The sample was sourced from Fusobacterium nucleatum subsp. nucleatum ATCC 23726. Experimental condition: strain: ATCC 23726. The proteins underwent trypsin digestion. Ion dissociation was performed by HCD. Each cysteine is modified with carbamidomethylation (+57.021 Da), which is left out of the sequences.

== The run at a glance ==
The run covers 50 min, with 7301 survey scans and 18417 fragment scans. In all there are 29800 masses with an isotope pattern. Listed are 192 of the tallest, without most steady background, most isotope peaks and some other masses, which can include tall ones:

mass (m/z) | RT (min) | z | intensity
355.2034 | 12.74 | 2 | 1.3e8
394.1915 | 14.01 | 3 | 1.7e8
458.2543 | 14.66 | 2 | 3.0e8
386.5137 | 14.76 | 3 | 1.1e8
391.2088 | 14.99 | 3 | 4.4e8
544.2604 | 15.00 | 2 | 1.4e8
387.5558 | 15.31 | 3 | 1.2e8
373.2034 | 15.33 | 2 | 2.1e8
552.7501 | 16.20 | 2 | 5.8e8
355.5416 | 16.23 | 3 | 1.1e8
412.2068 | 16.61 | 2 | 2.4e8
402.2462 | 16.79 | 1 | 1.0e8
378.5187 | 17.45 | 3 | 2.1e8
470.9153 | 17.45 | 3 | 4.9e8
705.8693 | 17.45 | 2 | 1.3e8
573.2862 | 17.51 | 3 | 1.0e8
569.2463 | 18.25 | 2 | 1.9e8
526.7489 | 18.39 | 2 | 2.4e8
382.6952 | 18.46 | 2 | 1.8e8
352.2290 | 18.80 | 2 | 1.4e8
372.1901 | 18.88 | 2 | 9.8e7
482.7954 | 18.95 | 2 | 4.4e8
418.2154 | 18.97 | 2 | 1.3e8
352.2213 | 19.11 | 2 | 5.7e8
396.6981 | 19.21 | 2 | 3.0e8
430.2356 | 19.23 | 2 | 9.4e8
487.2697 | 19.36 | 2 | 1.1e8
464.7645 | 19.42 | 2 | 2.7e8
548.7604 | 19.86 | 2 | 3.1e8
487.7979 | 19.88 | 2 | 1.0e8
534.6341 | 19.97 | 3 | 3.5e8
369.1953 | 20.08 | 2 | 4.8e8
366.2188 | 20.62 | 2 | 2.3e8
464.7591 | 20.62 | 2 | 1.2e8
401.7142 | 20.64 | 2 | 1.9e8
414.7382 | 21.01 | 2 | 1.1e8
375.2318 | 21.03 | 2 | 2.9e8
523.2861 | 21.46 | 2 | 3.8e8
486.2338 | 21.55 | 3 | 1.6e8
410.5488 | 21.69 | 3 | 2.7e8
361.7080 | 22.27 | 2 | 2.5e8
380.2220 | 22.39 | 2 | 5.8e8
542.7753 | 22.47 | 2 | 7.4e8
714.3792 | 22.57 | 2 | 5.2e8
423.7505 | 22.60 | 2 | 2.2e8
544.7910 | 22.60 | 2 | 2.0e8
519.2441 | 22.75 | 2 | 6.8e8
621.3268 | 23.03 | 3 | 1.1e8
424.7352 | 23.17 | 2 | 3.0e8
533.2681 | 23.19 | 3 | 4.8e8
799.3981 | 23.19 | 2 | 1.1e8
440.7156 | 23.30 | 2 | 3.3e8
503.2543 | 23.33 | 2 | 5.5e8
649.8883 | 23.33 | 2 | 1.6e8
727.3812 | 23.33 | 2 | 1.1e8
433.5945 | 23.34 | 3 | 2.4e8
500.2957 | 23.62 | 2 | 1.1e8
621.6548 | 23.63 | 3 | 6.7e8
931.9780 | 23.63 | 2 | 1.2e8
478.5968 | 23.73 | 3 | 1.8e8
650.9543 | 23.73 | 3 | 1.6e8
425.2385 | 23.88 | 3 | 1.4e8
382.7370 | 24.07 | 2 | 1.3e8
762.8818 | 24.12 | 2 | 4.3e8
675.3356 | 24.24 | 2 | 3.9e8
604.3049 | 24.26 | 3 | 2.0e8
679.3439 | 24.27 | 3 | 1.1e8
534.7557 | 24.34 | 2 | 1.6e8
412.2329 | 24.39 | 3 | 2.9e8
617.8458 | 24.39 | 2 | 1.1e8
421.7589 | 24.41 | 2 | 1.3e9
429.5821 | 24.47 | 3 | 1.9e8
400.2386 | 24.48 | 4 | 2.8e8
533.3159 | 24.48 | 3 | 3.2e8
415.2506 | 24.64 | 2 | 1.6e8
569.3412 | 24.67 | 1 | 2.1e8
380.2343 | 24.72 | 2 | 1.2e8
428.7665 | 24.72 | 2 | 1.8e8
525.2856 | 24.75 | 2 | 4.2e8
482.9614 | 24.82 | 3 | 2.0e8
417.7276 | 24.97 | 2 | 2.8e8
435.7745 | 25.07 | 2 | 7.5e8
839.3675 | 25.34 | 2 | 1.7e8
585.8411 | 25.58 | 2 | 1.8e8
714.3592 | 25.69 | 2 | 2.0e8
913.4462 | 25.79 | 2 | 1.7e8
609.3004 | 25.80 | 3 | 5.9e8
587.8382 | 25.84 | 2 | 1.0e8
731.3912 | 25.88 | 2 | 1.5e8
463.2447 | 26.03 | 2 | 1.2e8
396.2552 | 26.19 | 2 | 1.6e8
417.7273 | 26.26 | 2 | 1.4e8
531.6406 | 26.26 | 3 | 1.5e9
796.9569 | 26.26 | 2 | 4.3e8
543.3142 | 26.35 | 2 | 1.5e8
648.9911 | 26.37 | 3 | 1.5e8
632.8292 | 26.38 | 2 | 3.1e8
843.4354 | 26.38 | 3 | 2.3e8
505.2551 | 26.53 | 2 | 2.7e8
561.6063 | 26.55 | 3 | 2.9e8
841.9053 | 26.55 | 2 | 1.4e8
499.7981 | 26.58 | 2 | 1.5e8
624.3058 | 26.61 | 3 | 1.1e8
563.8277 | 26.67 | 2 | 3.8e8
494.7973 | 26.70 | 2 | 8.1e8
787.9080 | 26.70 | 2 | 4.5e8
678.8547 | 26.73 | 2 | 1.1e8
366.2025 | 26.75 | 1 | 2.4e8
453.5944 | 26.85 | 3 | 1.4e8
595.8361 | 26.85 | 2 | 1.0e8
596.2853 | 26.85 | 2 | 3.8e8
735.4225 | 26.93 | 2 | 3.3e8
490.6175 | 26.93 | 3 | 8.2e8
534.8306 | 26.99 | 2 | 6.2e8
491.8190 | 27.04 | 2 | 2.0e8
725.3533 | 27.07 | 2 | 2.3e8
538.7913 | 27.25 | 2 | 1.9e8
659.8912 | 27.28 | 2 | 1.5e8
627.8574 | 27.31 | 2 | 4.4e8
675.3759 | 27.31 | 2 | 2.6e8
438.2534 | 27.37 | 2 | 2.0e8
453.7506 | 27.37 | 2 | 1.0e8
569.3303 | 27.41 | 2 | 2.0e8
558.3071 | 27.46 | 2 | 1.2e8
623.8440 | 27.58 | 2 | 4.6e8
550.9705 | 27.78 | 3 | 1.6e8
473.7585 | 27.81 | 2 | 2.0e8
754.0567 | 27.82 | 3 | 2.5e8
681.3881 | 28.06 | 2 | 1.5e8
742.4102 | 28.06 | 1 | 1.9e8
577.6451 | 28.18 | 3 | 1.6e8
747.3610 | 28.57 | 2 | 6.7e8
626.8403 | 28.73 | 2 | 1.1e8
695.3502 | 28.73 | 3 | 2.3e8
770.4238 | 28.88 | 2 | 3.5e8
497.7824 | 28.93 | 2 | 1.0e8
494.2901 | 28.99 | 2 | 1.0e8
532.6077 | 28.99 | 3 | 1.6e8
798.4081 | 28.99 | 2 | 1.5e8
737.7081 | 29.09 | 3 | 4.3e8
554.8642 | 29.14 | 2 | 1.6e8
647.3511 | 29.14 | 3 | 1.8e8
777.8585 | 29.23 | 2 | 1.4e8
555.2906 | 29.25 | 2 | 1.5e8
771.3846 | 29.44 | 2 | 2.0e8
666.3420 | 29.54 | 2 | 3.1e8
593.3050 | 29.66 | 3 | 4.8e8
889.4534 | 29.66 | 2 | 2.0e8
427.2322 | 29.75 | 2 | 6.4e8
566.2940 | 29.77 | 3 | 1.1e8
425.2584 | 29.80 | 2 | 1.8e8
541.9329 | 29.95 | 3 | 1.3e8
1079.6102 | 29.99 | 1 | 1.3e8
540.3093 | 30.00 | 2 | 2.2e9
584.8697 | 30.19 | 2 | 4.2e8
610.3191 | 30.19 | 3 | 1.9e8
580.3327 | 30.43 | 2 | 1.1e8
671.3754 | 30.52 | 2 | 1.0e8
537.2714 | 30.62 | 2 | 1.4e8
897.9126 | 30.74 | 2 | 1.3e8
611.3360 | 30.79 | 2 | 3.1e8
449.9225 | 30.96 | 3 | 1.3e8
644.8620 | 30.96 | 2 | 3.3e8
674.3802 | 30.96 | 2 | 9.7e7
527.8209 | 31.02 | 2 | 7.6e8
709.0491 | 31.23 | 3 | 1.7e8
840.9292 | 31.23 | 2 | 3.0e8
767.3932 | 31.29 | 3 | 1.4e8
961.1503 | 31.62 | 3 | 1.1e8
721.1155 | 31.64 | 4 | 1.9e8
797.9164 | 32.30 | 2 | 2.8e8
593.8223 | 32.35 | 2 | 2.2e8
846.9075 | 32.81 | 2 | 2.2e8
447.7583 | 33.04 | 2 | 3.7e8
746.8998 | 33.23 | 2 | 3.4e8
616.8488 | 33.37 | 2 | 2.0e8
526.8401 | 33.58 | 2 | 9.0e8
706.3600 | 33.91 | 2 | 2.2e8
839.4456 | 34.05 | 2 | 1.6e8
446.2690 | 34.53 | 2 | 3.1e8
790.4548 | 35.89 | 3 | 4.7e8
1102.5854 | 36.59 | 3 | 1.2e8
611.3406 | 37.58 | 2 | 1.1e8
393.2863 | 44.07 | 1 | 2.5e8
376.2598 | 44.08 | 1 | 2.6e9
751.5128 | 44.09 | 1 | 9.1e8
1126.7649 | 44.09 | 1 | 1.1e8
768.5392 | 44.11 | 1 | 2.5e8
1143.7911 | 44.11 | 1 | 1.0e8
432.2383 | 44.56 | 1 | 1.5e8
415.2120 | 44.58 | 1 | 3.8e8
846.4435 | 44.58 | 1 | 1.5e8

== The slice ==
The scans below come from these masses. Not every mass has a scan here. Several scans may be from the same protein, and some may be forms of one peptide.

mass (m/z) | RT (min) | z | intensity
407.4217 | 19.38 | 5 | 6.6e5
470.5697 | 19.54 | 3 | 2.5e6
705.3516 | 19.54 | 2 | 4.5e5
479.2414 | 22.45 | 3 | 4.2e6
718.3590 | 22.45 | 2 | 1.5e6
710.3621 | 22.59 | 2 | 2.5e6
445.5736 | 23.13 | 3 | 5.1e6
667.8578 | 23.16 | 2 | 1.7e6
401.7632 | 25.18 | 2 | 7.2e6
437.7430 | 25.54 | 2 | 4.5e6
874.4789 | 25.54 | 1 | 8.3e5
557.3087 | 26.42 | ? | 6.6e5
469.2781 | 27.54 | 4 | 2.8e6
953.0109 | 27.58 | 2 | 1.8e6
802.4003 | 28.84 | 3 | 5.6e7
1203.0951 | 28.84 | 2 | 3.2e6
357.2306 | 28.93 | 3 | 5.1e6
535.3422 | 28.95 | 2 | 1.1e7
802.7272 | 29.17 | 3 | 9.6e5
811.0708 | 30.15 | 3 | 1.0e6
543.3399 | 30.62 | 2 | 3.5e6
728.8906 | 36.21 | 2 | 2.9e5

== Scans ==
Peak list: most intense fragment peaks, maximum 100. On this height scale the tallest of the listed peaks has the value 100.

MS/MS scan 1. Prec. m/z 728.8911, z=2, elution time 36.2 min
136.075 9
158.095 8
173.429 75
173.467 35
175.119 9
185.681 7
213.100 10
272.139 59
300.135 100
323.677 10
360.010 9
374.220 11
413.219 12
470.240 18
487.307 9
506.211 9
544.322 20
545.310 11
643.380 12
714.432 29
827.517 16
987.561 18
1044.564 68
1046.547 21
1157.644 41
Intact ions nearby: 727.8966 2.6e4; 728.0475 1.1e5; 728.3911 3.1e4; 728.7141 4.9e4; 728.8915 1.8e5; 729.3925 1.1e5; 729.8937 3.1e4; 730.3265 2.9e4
Suggested sequence: (+26)-SWIGCIAVGIAQR
How sure: favoured, 75%
Labelled peaks:
158.10 → y1-NH3
175.12 → y1
272.14 → a2
300.14 → b2
374.22 → y3
413.22 → b3
470.24 → b4
487.31 → y4
544.32 → y5
643.38 → y6
714.43 → y7
827.52 → y8
1044.56 → y10
1157.64 → y11

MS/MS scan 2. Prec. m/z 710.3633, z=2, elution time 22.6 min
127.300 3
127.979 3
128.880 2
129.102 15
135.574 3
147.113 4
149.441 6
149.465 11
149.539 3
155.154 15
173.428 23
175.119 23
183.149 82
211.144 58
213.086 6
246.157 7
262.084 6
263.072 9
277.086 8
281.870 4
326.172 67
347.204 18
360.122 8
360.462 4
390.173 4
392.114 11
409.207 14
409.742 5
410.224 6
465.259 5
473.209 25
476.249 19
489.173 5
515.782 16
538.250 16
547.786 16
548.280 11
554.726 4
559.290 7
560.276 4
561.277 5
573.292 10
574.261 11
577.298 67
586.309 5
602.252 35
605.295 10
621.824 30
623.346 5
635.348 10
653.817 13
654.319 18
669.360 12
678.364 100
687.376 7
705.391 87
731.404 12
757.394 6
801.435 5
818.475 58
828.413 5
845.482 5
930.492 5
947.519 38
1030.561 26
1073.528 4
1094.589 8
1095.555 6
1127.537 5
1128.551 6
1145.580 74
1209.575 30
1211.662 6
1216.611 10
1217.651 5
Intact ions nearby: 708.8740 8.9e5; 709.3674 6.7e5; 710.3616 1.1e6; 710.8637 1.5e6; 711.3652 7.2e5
Suggested sequence: (+26)-IADM(ox)EIKTETAR
How sure: favoured, 80%
Labelled peaks:
175.12 → y1
183.15 → a2
211.14 → b2
246.16 → y2
263.07 → int(DM(ox))
277.09 → int(M(ox)E)
326.17 → b3
347.20 → y3
390.17 → int(M(ox)EI)
392.11 → int(DM(ox)E)
409.21 → b4-CH4SO
409.74 → y7++
465.26 → y8-H2O++
473.21 → b4
476.25 → y4
515.78 → y9-CH4SO++
538.25 → b5-CH4SO
547.79 → y9++
559.29 → y5-H2O
573.29 → y10-CH4SO++
577.30 → y5
602.25 → b5
605.30 → y10++
678.36 → precursor-CH4SO++
687.38 → y6-H2O
705.39 → y6
818.48 → y7
930.49 → y8-NH3
947.52 → y8
1030.56 → y9-CH4SO
1073.53 → b9
1145.58 → y10-CH4SO
1209.58 → y10

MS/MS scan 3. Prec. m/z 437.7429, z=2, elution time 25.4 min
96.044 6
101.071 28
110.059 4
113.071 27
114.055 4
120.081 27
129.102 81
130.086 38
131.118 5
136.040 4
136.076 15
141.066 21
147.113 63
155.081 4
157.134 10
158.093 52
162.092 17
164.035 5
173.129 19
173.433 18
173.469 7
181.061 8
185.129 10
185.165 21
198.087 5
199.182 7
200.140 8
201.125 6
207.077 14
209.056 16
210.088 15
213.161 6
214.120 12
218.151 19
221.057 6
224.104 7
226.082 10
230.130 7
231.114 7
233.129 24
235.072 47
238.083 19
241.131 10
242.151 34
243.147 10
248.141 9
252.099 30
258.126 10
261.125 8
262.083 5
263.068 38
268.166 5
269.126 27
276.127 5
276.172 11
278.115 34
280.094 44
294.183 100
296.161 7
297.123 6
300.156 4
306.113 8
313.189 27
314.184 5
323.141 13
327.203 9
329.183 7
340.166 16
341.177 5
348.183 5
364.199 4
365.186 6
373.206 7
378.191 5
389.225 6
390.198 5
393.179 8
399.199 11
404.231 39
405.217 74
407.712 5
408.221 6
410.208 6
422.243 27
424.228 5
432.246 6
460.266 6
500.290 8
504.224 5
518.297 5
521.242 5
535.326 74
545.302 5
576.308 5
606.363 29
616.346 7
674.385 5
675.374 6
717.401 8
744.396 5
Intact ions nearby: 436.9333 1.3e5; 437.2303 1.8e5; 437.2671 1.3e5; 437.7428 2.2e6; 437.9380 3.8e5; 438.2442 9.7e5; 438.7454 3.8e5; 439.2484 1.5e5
Suggested sequence: (+26)-NQALQFK
How sure: probable, 90%
Labelled peaks:
101.07 → immonium Q
113.07 → a1
120.08 → immonium F
129.10 → y1-H2O
130.09 → y1-NH3
141.07 → b1
147.11 → y1
241.13 → a2
252.10 → b2-NH3
268.17 → y4++
269.13 → b2
276.17 → y2-H2O
294.18 → y2
313.19 → int(QAL)
323.14 → b3-NH3
340.17 → b3
404.23 → y3-H2O
405.22 → y3-NH3
422.24 → y3
518.30 → y4-NH3
535.33 → y4
606.36 → y5
717.40 → y6-NH3

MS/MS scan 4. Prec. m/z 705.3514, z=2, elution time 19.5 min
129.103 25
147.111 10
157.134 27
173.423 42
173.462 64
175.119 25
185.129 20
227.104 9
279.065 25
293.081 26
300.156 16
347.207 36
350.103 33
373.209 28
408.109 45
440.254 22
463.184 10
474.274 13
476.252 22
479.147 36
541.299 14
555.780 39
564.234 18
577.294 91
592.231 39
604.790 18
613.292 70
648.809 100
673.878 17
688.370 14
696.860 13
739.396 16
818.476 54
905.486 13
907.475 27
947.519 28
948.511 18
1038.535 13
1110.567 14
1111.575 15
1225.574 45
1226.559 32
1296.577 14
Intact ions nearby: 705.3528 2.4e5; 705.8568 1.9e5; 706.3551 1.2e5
Suggested sequence: IADM(diox)EIKTETAR
How sure: probable, 90%
Labelled peaks:
157.13 → a2
175.12 → y1
185.13 → b2
279.07 → int(DM(diox))
293.08 → int(M(diox)E)
300.16 → b3
347.21 → y3
350.10 → int(ADM(diox))
408.11 → int(DM(diox)E)
463.18 → b4
476.25 → y4
479.15 → int(ADM(diox)E)
555.78 → y9++
564.23 → a5
577.29 → y5
592.23 → b5
613.29 → y10++
648.81 → y11++
688.37 → y6-NH3
818.48 → y7
947.52 → y8
1225.57 → y10

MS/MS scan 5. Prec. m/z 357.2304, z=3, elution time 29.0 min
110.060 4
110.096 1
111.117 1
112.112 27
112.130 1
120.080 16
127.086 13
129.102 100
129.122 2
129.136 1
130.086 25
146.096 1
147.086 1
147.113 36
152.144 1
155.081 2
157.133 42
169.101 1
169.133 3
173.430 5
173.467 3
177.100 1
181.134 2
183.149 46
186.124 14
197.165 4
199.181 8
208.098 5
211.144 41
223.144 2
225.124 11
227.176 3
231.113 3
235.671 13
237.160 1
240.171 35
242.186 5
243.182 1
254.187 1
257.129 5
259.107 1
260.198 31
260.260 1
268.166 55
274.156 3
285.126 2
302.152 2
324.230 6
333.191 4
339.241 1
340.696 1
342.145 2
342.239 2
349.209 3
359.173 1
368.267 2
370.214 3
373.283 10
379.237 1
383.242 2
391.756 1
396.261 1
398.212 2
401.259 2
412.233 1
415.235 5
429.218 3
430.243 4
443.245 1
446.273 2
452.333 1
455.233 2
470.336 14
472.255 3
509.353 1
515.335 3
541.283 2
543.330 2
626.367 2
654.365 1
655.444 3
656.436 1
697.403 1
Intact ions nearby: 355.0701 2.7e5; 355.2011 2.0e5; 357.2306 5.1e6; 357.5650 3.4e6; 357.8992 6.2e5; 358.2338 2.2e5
Suggested sequence: (+26)-IQFGKPIIK
How sure: probable, 90%
Labelled peaks:
112.11 → a1
120.08 → immonium F
129.10 → y1-H2O
130.09 → y1-NH3
147.11 → y1
183.15 → int(PI-CO)
186.12 → int(GK)
199.18 → int(II-CO)
211.14 → int(PI)
227.18 → int(II)
235.67 → y4++
240.17 → a2
242.19 → y2-H2O
260.20 → y2
268.17 → b2
324.23 → int(PII)
333.19 → int(FGK)
339.24 → int(KPI)
340.70 → b6-NH3++
349.21 → b6++
373.28 → y3
396.26 → int(GKPI)
398.21 → b3-NH3
415.24 → b3
430.24 → int(FGKP)
455.23 → b4-NH3
470.34 → y4
472.26 → b4
655.44 → y6
697.40 → b6

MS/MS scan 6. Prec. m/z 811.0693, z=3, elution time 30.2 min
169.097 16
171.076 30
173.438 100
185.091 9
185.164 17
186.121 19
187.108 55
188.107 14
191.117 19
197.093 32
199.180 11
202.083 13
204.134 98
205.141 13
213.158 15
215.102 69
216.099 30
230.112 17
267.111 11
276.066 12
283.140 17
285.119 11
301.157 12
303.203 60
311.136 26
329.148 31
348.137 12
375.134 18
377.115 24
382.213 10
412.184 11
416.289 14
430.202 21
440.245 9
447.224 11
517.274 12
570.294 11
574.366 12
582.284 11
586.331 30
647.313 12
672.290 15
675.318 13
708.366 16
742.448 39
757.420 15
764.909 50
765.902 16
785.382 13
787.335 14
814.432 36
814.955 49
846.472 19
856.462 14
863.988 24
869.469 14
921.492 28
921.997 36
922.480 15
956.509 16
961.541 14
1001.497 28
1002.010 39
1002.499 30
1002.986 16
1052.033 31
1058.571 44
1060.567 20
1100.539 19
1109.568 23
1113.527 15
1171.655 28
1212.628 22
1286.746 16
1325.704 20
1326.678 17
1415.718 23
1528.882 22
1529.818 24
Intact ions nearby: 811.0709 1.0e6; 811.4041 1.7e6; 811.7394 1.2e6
Suggested sequence: (+26)-TSNTCDVVLEDCRIPASALVGK
How sure: probable, 85%
Labelled peaks:
169.10 → int(PA)
185.16 → int(VL-CO)
187.11 → a2
197.09 → b2-H2O
202.08 → int(SN)
204.13 → y2
213.16 → int(VL)
215.10 → b2
216.10 → int(NT)
230.11 → int(ASA)
276.07 → int(CD)
303.20 → y3
311.14 → b3-H2O
329.15 → b3
375.13 → int(CDV)
377.12 → int(TCD)
412.18 → b4-H2O
416.29 → y4
430.20 → b4
574.37 → y6
586.33 → y11++
708.37 → y13++
742.45 → y8
764.91 → y14++
814.43 → y15++
863.99 → y16++
921.49 → y17++
922.00 → y17++ isotope
1001.50 → y18++
1052.03 → y19++
1100.54 → y20-NH3++
1171.66 → y11
1415.72 → y13

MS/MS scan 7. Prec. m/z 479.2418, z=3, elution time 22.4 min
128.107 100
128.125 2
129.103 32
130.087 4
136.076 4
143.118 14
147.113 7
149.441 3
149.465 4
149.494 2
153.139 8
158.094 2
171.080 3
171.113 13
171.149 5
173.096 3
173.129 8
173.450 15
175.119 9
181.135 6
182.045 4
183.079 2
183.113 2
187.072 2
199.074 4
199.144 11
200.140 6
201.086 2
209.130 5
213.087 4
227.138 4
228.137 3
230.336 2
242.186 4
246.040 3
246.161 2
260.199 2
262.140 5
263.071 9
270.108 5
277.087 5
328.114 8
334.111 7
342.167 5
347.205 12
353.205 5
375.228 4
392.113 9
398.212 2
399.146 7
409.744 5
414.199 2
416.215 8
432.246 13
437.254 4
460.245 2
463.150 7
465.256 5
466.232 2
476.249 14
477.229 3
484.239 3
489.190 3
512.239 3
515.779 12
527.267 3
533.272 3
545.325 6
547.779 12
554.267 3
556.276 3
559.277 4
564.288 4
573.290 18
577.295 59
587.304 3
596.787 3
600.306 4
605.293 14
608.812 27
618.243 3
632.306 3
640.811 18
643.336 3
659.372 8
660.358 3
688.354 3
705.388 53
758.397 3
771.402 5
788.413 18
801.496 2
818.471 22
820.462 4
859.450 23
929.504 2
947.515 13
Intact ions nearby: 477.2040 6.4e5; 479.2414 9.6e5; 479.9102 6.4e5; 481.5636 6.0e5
Against scan 4, the neutral mass is about 26.02 Da heavier. Shared peaks include that scan's y1, y3, y4, y5, y7 and y8. Moved by the same mass: that scan's b5 to 618.24.
Suggested sequence: (ac)-IADM(ox)EIKTETAR
How sure: probable, 85%
Labelled peaks:
128.11 → a1
158.09 → y1-NH3
175.12 → y1
187.07 → int(AD)
199.14 → a2
209.13 → b2-H2O
227.14 → b2
242.19 → int(IK)
263.07 → int(DM(ox))
277.09 → int(M(ox)E)
342.17 → b3
347.21 → y3
353.21 → y6++
392.11 → int(DM(ox)E)
409.74 → y7++
463.15 → int(ADM(ox)E)
465.26 → y8-H2O++
476.25 → y4
515.78 → y9-CH4SO++
547.78 → y9++
559.28 → y5-H2O
573.29 → y10-CH4SO++
577.30 → y5
596.79 → y10-NH3++
605.29 → y10++
608.81 → y11-CH4SO++
618.24 → b5
632.31 → y11-NH3++
640.81 → y11++
688.35 → y6-NH3
705.39 → y6
818.47 → y7
929.50 → y8-H2O
947.52 → y8

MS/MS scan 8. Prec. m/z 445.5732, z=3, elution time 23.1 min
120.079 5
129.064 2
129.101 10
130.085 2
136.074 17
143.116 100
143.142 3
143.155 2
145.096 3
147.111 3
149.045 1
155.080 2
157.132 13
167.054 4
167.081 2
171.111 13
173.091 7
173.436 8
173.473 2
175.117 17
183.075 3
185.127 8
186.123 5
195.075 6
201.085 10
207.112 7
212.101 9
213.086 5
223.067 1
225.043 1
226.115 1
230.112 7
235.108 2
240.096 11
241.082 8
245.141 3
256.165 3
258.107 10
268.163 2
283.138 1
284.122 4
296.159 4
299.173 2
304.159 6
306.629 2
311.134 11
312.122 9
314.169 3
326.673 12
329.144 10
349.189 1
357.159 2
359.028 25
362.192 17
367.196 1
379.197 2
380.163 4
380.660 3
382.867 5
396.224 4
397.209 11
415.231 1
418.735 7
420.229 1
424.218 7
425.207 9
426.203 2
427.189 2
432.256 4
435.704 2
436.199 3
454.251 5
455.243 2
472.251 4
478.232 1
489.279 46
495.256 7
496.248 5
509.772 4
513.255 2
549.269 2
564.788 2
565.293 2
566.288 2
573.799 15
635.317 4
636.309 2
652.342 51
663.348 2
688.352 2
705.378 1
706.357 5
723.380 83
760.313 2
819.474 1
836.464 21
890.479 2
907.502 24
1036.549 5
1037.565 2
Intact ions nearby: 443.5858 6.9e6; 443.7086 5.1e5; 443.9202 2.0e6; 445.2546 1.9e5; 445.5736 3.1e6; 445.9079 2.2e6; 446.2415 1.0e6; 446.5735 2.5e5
Suggested sequence: GIQEAIAYGKER
How sure: secure, 99%
Labelled peaks:
136.07 → immonium Y
143.12 → a2
157.13 → int(AI-CO)
171.11 → b2
173.09 → int(EA-CO)
175.12 → y1
183.08 → int(EA-H2O)
185.13 → int(AI)
186.12 → int(GK)
201.09 → int(EA)
207.11 → int(AY-CO)
230.11 → int(QE-CO)
235.11 → int(AY)
240.10 → int(QE-H2O)
245.14 → y4++
256.17 → int(AIA)
258.11 → int(QE)
296.16 → int(EAI-H2O)
299.17 → b3
304.16 → y2
311.13 → int(QEA-H2O)
314.17 → int(EAI)
326.67 → y5++
329.14 → int(QEA)
349.19 → int(YGK)
362.19 → y6++
415.23 → y3-NH3
418.74 → y7++
432.26 → y3
454.25 → y8++
472.25 → y4-NH3
478.23 → int(YGKE)
489.28 → y4
509.77 → y9-H2O++
573.80 → y10-H2O++
635.32 → y5-NH3
652.34 → y5
705.38 → y6-H2O
706.36 → y6-NH3
723.38 → y6
836.46 → y7
890.48 → y8-NH3
907.50 → y8
1036.55 → y9

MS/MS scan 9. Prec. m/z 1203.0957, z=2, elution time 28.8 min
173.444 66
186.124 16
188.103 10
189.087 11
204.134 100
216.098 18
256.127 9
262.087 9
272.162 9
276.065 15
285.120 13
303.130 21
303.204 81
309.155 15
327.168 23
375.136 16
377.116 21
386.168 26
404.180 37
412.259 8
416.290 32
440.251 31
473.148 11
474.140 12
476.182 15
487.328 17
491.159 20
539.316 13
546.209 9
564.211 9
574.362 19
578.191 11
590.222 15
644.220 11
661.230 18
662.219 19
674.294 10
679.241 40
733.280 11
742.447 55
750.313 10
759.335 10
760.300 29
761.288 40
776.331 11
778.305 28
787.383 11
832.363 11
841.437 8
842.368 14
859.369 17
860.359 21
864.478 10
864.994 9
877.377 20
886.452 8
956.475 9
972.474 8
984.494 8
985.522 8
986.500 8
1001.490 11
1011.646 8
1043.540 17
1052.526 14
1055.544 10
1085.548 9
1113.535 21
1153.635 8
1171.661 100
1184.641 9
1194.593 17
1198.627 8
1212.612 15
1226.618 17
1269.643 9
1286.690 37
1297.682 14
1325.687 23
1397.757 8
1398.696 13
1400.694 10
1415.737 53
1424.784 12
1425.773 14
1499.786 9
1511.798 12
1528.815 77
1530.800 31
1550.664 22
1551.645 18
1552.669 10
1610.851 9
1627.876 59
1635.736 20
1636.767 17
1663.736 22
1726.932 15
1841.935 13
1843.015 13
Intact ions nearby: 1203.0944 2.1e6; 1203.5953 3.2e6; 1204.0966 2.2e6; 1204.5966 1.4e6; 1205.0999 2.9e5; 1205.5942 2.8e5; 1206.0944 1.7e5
Against scan 6, this peptide measures about 26.01 Da lighter. The peaks in common include that scan's y2, y3, y4, y6, y8, y11 and y13. Moved by the same mass: scan 6's b2 to 189.09, b3 to 303.13.
Suggested sequence: TSNTCDVVLEDCRIPASALVGK
How sure: secure, 99%
Labelled peaks:
186.12 → y2-H2O
188.10 → int(NT-CO)
189.09 → b2
204.13 → y2
216.10 → int(NT)
256.13 → int(PAS)
262.09 → int(TC)
272.16 → int(SAL)
276.07 → int(CD)
285.12 → b3-H2O
303.13 → b3
303.20 → y3
327.17 → int(PASA)
375.14 → int(CDV)
377.12 → int(TCD)
386.17 → b4-H2O
404.18 → b4
416.29 → y4
440.25 → int(PASAL)
476.18 → int(TCDV)
487.33 → y5
491.16 → int(NTCD)
539.32 → int(PASALV)
564.21 → b5
574.36 → y6
661.23 → b6-H2O
662.22 → b6-NH3
679.24 → b6
742.45 → y8
750.31 → a7
760.30 → b7-H2O
761.29 → b7-NH3
778.31 → b7
832.36 → b14++
859.37 → b8-H2O
860.36 → b8-NH3
877.38 → b8
1011.65 → y10
1153.64 → y11-H2O
1171.66 → y11
1194.59 → precursor-NH3++
1269.64 → y12-NH3
1286.69 → y12
1398.70 → y13-NH3
1415.74 → y13
1511.80 → y14-NH3
1528.82 → y14
1550.66 → b13
1610.85 → y15-NH3
1627.88 → y15
1663.74 → b14
1726.93 → y16

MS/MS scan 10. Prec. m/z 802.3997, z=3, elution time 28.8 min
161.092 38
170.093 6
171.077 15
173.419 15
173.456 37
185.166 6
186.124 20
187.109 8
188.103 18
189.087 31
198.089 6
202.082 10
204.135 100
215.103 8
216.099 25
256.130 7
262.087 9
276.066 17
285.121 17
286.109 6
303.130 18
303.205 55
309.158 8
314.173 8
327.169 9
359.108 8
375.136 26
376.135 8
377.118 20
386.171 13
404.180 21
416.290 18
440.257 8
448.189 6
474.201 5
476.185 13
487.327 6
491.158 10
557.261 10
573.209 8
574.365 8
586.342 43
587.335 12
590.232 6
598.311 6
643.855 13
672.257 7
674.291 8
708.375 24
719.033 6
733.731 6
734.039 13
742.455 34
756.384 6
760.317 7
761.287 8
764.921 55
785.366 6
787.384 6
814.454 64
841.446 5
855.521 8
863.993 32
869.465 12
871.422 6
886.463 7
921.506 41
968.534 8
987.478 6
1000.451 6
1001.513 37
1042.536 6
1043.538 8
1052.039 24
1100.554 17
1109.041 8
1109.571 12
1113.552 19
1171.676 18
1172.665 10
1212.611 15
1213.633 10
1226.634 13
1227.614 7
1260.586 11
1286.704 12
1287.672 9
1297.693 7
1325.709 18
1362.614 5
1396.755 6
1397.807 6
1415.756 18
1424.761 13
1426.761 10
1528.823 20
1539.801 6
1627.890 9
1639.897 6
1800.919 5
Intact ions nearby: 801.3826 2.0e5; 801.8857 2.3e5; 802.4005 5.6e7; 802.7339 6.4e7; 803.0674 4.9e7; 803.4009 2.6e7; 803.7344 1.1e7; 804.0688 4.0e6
Same neutral mass as scan 9, at another charge and at about the same time. Recurring here: that scan's y5, y6, y8, y11, y12, y13, y14 and y15.
Suggested sequence: TSNTCDVVLEDCRIPASALVGK
How sure: secure, 99%
Labelled peaks:
161.09 → a2
171.08 → b2-H2O
186.12 → y2-H2O
187.11 → y2-NH3
188.10 → int(NT-CO)
189.09 → b2
198.09 → int(NT-H2O)
202.08 → int(SN)
204.14 → y2
215.10 → int(DV)
216.10 → int(NT)
256.13 → int(PAS)
262.09 → int(TC)
276.07 → int(CD)
285.12 → b3-H2O
286.11 → b3-NH3
303.13 → b3
303.21 → y3
314.17 → int(DVV)
327.17 → int(PASA)
375.14 → int(CDV)
376.14 → int(NTC)
377.12 → int(TCD)
386.17 → b4-H2O
404.18 → b4
416.29 → y4
440.26 → int(PASAL)
476.19 → int(TCDV)
487.33 → y5
491.16 → int(NTCD)
574.37 → y6
586.34 → y11++
643.86 → y12++
708.38 → y13++
742.46 → y8
756.38 → y14-NH3++
761.29 → b7-NH3
764.92 → y14++
814.45 → y15++
855.52 → y9
863.99 → y16++
921.51 → y17++
1001.51 → y18++
1043.54 → y19-NH3++
1052.04 → y19++
1100.55 → y20-NH3++
1109.04 → y20++
1171.68 → y11
1286.70 → y12
1415.76 → y13
1528.82 → y14
1627.89 → y15

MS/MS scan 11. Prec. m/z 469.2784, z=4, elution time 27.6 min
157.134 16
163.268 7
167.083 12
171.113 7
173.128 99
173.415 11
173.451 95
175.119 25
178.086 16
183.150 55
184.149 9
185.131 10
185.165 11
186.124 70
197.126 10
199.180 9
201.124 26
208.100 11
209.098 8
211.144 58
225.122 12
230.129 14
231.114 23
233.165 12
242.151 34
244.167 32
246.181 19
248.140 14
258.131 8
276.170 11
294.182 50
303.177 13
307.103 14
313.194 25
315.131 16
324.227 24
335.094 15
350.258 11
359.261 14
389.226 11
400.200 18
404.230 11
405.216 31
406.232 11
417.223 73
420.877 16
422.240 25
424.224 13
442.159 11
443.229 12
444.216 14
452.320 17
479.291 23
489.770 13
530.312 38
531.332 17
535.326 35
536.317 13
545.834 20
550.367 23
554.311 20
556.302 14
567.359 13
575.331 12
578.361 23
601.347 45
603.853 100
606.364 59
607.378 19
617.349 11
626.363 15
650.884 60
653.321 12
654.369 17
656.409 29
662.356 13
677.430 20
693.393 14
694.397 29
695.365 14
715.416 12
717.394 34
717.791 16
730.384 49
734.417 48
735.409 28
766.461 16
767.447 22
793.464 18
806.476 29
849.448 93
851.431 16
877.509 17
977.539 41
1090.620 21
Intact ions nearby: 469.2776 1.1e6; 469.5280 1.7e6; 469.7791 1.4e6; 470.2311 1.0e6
Relative to scan 3, this peptide measures about 999.61 Da heavier. Shared peaks include scan 3's y2, y3, y4 and y5.
Suggested sequence: IQFGKPIIKN(deam)QALQFK
How sure: probable, 90%
Other possibilities: IQFGKPIIKNQ(deam)ALQFK (outside chance, 5%)
Labelled peaks for the leading candidate:
225.12 → b2-NH3
242.15 → b2
276.17 → y2-H2O
294.18 → y2
315.13 → int(N(deam)QA)
324.23 → int(PII)
389.23 → b3
404.23 → y3-H2O
405.22 → y3-NH3
422.24 → y3
443.23 → int(KN(deam)QA)
535.33 → y4
606.36 → y5
626.36 → b11-NH3++
650.88 → y11++
654.37 → b6-NH3
717.39 → y6-NH3
734.42 → y6
766.46 → b7-H2O
767.45 → b7-NH3
849.45 → y7
977.54 → y8
1090.62 → y9

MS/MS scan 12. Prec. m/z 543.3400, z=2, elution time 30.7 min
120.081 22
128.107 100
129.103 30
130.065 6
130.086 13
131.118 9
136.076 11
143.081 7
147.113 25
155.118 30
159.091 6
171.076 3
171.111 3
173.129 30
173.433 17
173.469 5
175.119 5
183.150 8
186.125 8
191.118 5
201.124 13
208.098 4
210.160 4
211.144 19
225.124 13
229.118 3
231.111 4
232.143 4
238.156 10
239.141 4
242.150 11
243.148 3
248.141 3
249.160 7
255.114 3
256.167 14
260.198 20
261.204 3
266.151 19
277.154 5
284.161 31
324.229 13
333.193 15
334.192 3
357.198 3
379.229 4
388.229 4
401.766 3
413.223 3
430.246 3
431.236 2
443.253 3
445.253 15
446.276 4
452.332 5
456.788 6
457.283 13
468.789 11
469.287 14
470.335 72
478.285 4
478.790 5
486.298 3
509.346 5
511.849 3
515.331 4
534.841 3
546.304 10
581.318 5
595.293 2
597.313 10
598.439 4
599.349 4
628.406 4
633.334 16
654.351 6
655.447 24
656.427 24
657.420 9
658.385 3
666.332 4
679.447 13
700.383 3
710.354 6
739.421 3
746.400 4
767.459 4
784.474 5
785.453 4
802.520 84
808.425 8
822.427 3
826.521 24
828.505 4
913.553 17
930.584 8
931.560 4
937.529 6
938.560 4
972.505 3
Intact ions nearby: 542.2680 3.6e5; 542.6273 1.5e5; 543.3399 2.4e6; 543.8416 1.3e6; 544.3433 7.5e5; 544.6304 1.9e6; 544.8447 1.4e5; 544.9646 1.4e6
Relative to scan 5, this peptide measures about 16.00 Da heavier. Shared peaks include scan 5's y1, y2, y4 and y6. Moved by the same mass, divided by the ion's charge: scan 5's b2 to 284.16, b3 to 431.24, b6++ to 357.20.
Suggested sequence: (ac)-IQFGKPIIK
How sure: probable, 90%
Labelled peaks:
120.08 → immonium F
128.11 → a1
129.10 → y1-H2O
130.09 → y1-NH3
147.11 → y1
183.15 → int(PI-CO)
186.13 → int(GK)
211.14 → int(PI)
256.17 → a2
260.20 → y2
266.15 → b2-H2O
284.16 → b2
324.23 → int(PII)
333.19 → int(FGK)
357.20 → b6++
401.77 → y7++
413.22 → b3-H2O
430.25 → int(FGKP)
431.24 → b3
457.28 → y8-NH3++
470.34 → y4
598.44 → y5
655.45 → y6
802.52 → y7
913.55 → y8-NH3
930.58 → y8

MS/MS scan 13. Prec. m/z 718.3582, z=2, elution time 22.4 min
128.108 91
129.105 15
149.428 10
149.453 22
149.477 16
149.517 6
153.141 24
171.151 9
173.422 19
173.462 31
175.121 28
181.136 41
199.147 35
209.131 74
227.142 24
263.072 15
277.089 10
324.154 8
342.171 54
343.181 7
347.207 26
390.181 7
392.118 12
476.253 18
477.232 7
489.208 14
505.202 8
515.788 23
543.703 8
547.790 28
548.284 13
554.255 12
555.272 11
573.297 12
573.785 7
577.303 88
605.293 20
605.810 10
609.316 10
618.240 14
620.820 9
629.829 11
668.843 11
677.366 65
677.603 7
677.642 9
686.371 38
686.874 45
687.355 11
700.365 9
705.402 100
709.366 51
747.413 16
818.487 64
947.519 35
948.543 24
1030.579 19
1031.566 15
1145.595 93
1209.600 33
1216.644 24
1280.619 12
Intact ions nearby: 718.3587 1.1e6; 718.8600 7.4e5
Same neutral mass as scan 7, at another charge and at about the same time. Recurring here: scan 7's y3, y4, y5, y6, y7, y8, y9++ and y10++.
Suggested sequence: (ac)-IADM(ox)EIKTETAR
How sure: probable, 85%
Labelled peaks:
128.11 → a1
175.12 → y1
199.15 → a2
209.13 → b2-H2O
227.14 → b2
263.07 → int(DM(ox))
277.09 → int(M(ox)E)
324.15 → b3-H2O
342.17 → b3
347.21 → y3
392.12 → int(DM(ox)E)
476.25 → y4
489.21 → b4
505.20 → int(DM(ox)EI)
515.79 → y9-CH4SO++
547.79 → y9++
554.26 → b5-CH4SO
573.30 → y10-CH4SO++
577.30 → y5
605.29 → y10++
618.24 → b5
686.37 → precursor-CH4SO++
686.87 → precursor-CH4SO++ isotope
705.40 → y6
709.37 → precursor-H2O++
818.49 → y7
947.52 → y8
1145.60 → y10-CH4SO
1209.60 → y10
1280.62 → y11

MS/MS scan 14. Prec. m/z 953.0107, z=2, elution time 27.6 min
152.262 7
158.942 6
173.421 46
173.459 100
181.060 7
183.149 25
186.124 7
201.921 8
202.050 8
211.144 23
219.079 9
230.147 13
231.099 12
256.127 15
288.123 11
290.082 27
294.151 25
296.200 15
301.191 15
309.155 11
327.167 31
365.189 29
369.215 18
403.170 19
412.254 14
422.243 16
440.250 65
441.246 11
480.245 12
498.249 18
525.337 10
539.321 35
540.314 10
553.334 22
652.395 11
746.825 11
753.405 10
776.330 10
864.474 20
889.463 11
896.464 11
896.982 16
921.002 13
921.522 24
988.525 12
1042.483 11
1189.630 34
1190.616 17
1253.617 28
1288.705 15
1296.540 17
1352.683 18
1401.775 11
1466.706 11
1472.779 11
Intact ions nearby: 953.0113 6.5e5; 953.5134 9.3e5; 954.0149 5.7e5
Suggested sequence: IPASALVGKEGEGFAIAM(ox)K
How sure: secure, 99%
Labelled peaks:
183.15 → a2
211.14 → b2
294.15 → y2
327.17 → int(PASA)
365.19 → y3
369.22 → b4
412.25 → a5
422.24 → b5-H2O
440.25 → b5
525.34 → a6
539.32 → int(PASALV)
553.33 → b6
652.40 → b7
753.41 → y7
864.47 → y18-CH4SO++
896.46 → y18++
1253.62 → y12
1352.68 → y13
1401.78 → y14-CH4SO

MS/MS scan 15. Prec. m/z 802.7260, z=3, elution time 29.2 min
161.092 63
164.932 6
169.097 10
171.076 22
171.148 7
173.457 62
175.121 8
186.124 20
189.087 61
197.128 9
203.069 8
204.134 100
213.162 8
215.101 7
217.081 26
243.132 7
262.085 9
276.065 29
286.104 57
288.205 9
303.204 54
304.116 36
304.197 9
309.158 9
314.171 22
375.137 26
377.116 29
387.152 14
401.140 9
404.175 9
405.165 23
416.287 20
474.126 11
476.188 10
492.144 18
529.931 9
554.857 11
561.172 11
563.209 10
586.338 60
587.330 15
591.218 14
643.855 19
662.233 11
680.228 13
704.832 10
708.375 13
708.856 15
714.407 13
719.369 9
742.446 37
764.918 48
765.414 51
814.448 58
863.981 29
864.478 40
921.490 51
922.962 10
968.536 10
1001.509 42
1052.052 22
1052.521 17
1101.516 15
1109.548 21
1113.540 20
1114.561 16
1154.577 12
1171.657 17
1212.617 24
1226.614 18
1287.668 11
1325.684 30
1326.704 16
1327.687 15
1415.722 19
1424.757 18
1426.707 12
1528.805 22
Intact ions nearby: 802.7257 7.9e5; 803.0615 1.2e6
Against scan 10, this peptide measures about 0.98 Da heavier. Shared peaks include scan 10's y13++, y14, y14++, y15++, y16++, y17++, y18++ and y19++. Shifted by that mass, divided by the ion's charge: that scan's b3 to 304.12, b4 to 405.17, y20++ to 1109.55.
Suggested sequence: TSN(deam)TCDVVLEDCRIPASALVGK
How sure: secure, 98%
Labelled peaks:
161.09 → a2
169.10 → int(PA)
171.08 → b2-H2O
186.12 → y2-H2O
189.09 → b2
203.07 → int(SN(deam))
204.13 → y2
213.16 → int(VL)
215.10 → int(DV)
217.08 → int(N(deam)T)
262.09 → int(TC)
276.07 → int(CD)
286.10 → b3-H2O
303.20 → y3
304.12 → b3
314.17 → int(DVV)
375.14 → int(CDV)
377.12 → int(N(deam)TC)
387.15 → b4-H2O
405.17 → b4
416.29 → y4
492.14 → int(N(deam)TCD)
586.34 → y11++
643.86 → y12++
680.23 → b6
708.38 → y13++
742.45 → y8
764.92 → y14++
765.41 → y14++ isotope
814.45 → y15++
863.98 → y16++
864.48 → y16++ isotope
921.49 → y17++
1001.51 → y18++
1052.05 → y19++
1109.55 → y20++
1171.66 → y11
1415.72 → y13
1528.81 → y14

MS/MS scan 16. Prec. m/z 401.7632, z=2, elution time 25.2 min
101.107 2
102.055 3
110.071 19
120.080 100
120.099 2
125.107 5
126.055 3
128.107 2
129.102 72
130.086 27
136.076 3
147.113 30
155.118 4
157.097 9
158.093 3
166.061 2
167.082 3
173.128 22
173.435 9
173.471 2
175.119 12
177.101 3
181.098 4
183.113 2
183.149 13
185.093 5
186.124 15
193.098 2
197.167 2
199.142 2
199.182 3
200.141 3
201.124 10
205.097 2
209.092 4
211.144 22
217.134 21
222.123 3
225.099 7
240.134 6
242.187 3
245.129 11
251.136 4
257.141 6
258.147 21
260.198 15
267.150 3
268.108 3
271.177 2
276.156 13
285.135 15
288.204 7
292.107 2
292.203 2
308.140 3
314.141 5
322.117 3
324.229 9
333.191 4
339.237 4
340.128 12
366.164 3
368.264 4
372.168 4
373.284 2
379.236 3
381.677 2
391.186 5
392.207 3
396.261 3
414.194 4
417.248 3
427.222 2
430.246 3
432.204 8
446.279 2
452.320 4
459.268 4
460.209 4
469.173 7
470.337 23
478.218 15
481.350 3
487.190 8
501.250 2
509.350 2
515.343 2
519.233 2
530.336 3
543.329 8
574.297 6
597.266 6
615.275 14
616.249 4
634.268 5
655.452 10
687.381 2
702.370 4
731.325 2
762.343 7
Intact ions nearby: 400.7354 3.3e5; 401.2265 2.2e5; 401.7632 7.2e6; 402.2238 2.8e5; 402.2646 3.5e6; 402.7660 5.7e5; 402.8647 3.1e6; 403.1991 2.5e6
Compared with scan 5, this peptide measures about 267.16 Da lighter. Recurring here: scan 5's y1, y2, y3, y4 and y6. Shifted by that mass: scan 5's b4 to 205.10 (b2 here), b6 to 430.25 (b4 here).
Suggested sequence: FGKPIIK
How sure: secure, 98%
Labelled peaks:
101.11 → immonium K
120.08 → immonium F
129.10 → y1-H2O
130.09 → y1-NH3
147.11 → y1
177.10 → a2
205.10 → b2
242.19 → y2-H2O
260.20 → y2
324.23 → int(PII)
333.19 → b3
373.28 → y3
396.26 → int(GKPI)
430.25 → b4
470.34 → y4
543.33 → b5
655.45 → y6

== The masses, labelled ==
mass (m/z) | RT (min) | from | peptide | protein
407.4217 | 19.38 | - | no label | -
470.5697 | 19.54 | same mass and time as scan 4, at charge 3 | IADM(diox)EIKTETAR | acdA
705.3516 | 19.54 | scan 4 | IADM(diox)EIKTETAR | acdA
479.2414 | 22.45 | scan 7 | (ac)-IADM(ox)EIKTETAR | acdA
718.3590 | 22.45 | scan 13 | (ac)-IADM(ox)EIKTETAR | acdA
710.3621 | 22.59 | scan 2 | (+26)-IADM(ox)EIKTETAR (uncertain) | acdA, if the peptide is right
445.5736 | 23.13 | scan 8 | GIQEAIAYGKER | acdA
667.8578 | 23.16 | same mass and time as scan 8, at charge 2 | GIQEAIAYGKER | acdA
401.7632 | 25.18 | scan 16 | FGKPIIK | acdA
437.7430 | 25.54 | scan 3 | (+26)-NQALQFK | acdA
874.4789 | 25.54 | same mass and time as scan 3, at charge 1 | (+26)-NQALQFK | acdA
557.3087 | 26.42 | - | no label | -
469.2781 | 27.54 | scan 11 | IQFGKPIIKN(deam)QALQFK (site uncertain) | acdA
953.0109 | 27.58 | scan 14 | IPASALVGKEGEGFAIAM(ox)K | acdA
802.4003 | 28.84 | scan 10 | TSNTCDVVLEDCRIPASALVGK | acdA
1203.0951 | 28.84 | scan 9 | TSNTCDVVLEDCRIPASALVGK | acdA
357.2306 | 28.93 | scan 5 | (+26)-IQFGKPIIK | acdA
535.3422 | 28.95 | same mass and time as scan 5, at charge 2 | (+26)-IQFGKPIIK | acdA
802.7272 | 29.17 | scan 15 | TSN(deam)TCDVVLEDCRIPASALVGK | acdA
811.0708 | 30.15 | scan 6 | (+26)-TSNTCDVVLEDCRIPASALVGK | acdA
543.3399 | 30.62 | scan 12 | (ac)-IQFGKPIIK | acdA
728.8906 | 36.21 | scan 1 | (+26)-SWIGCIAVGIAQR (uncertain) | acdA, if the peptide is right

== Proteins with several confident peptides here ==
- Scans 3, 4, 5, 6, 7, 8, 9, 10, 11, 12, 13, 14, 15 and 16: 8 peptides of Acyl-CoA dehydrogenase, C-terminal domain protein (acdA, D5REL3). These scans cover residues 204-235 and 255-294 of its 378 residues. Scans 1 and 2 may belong here too.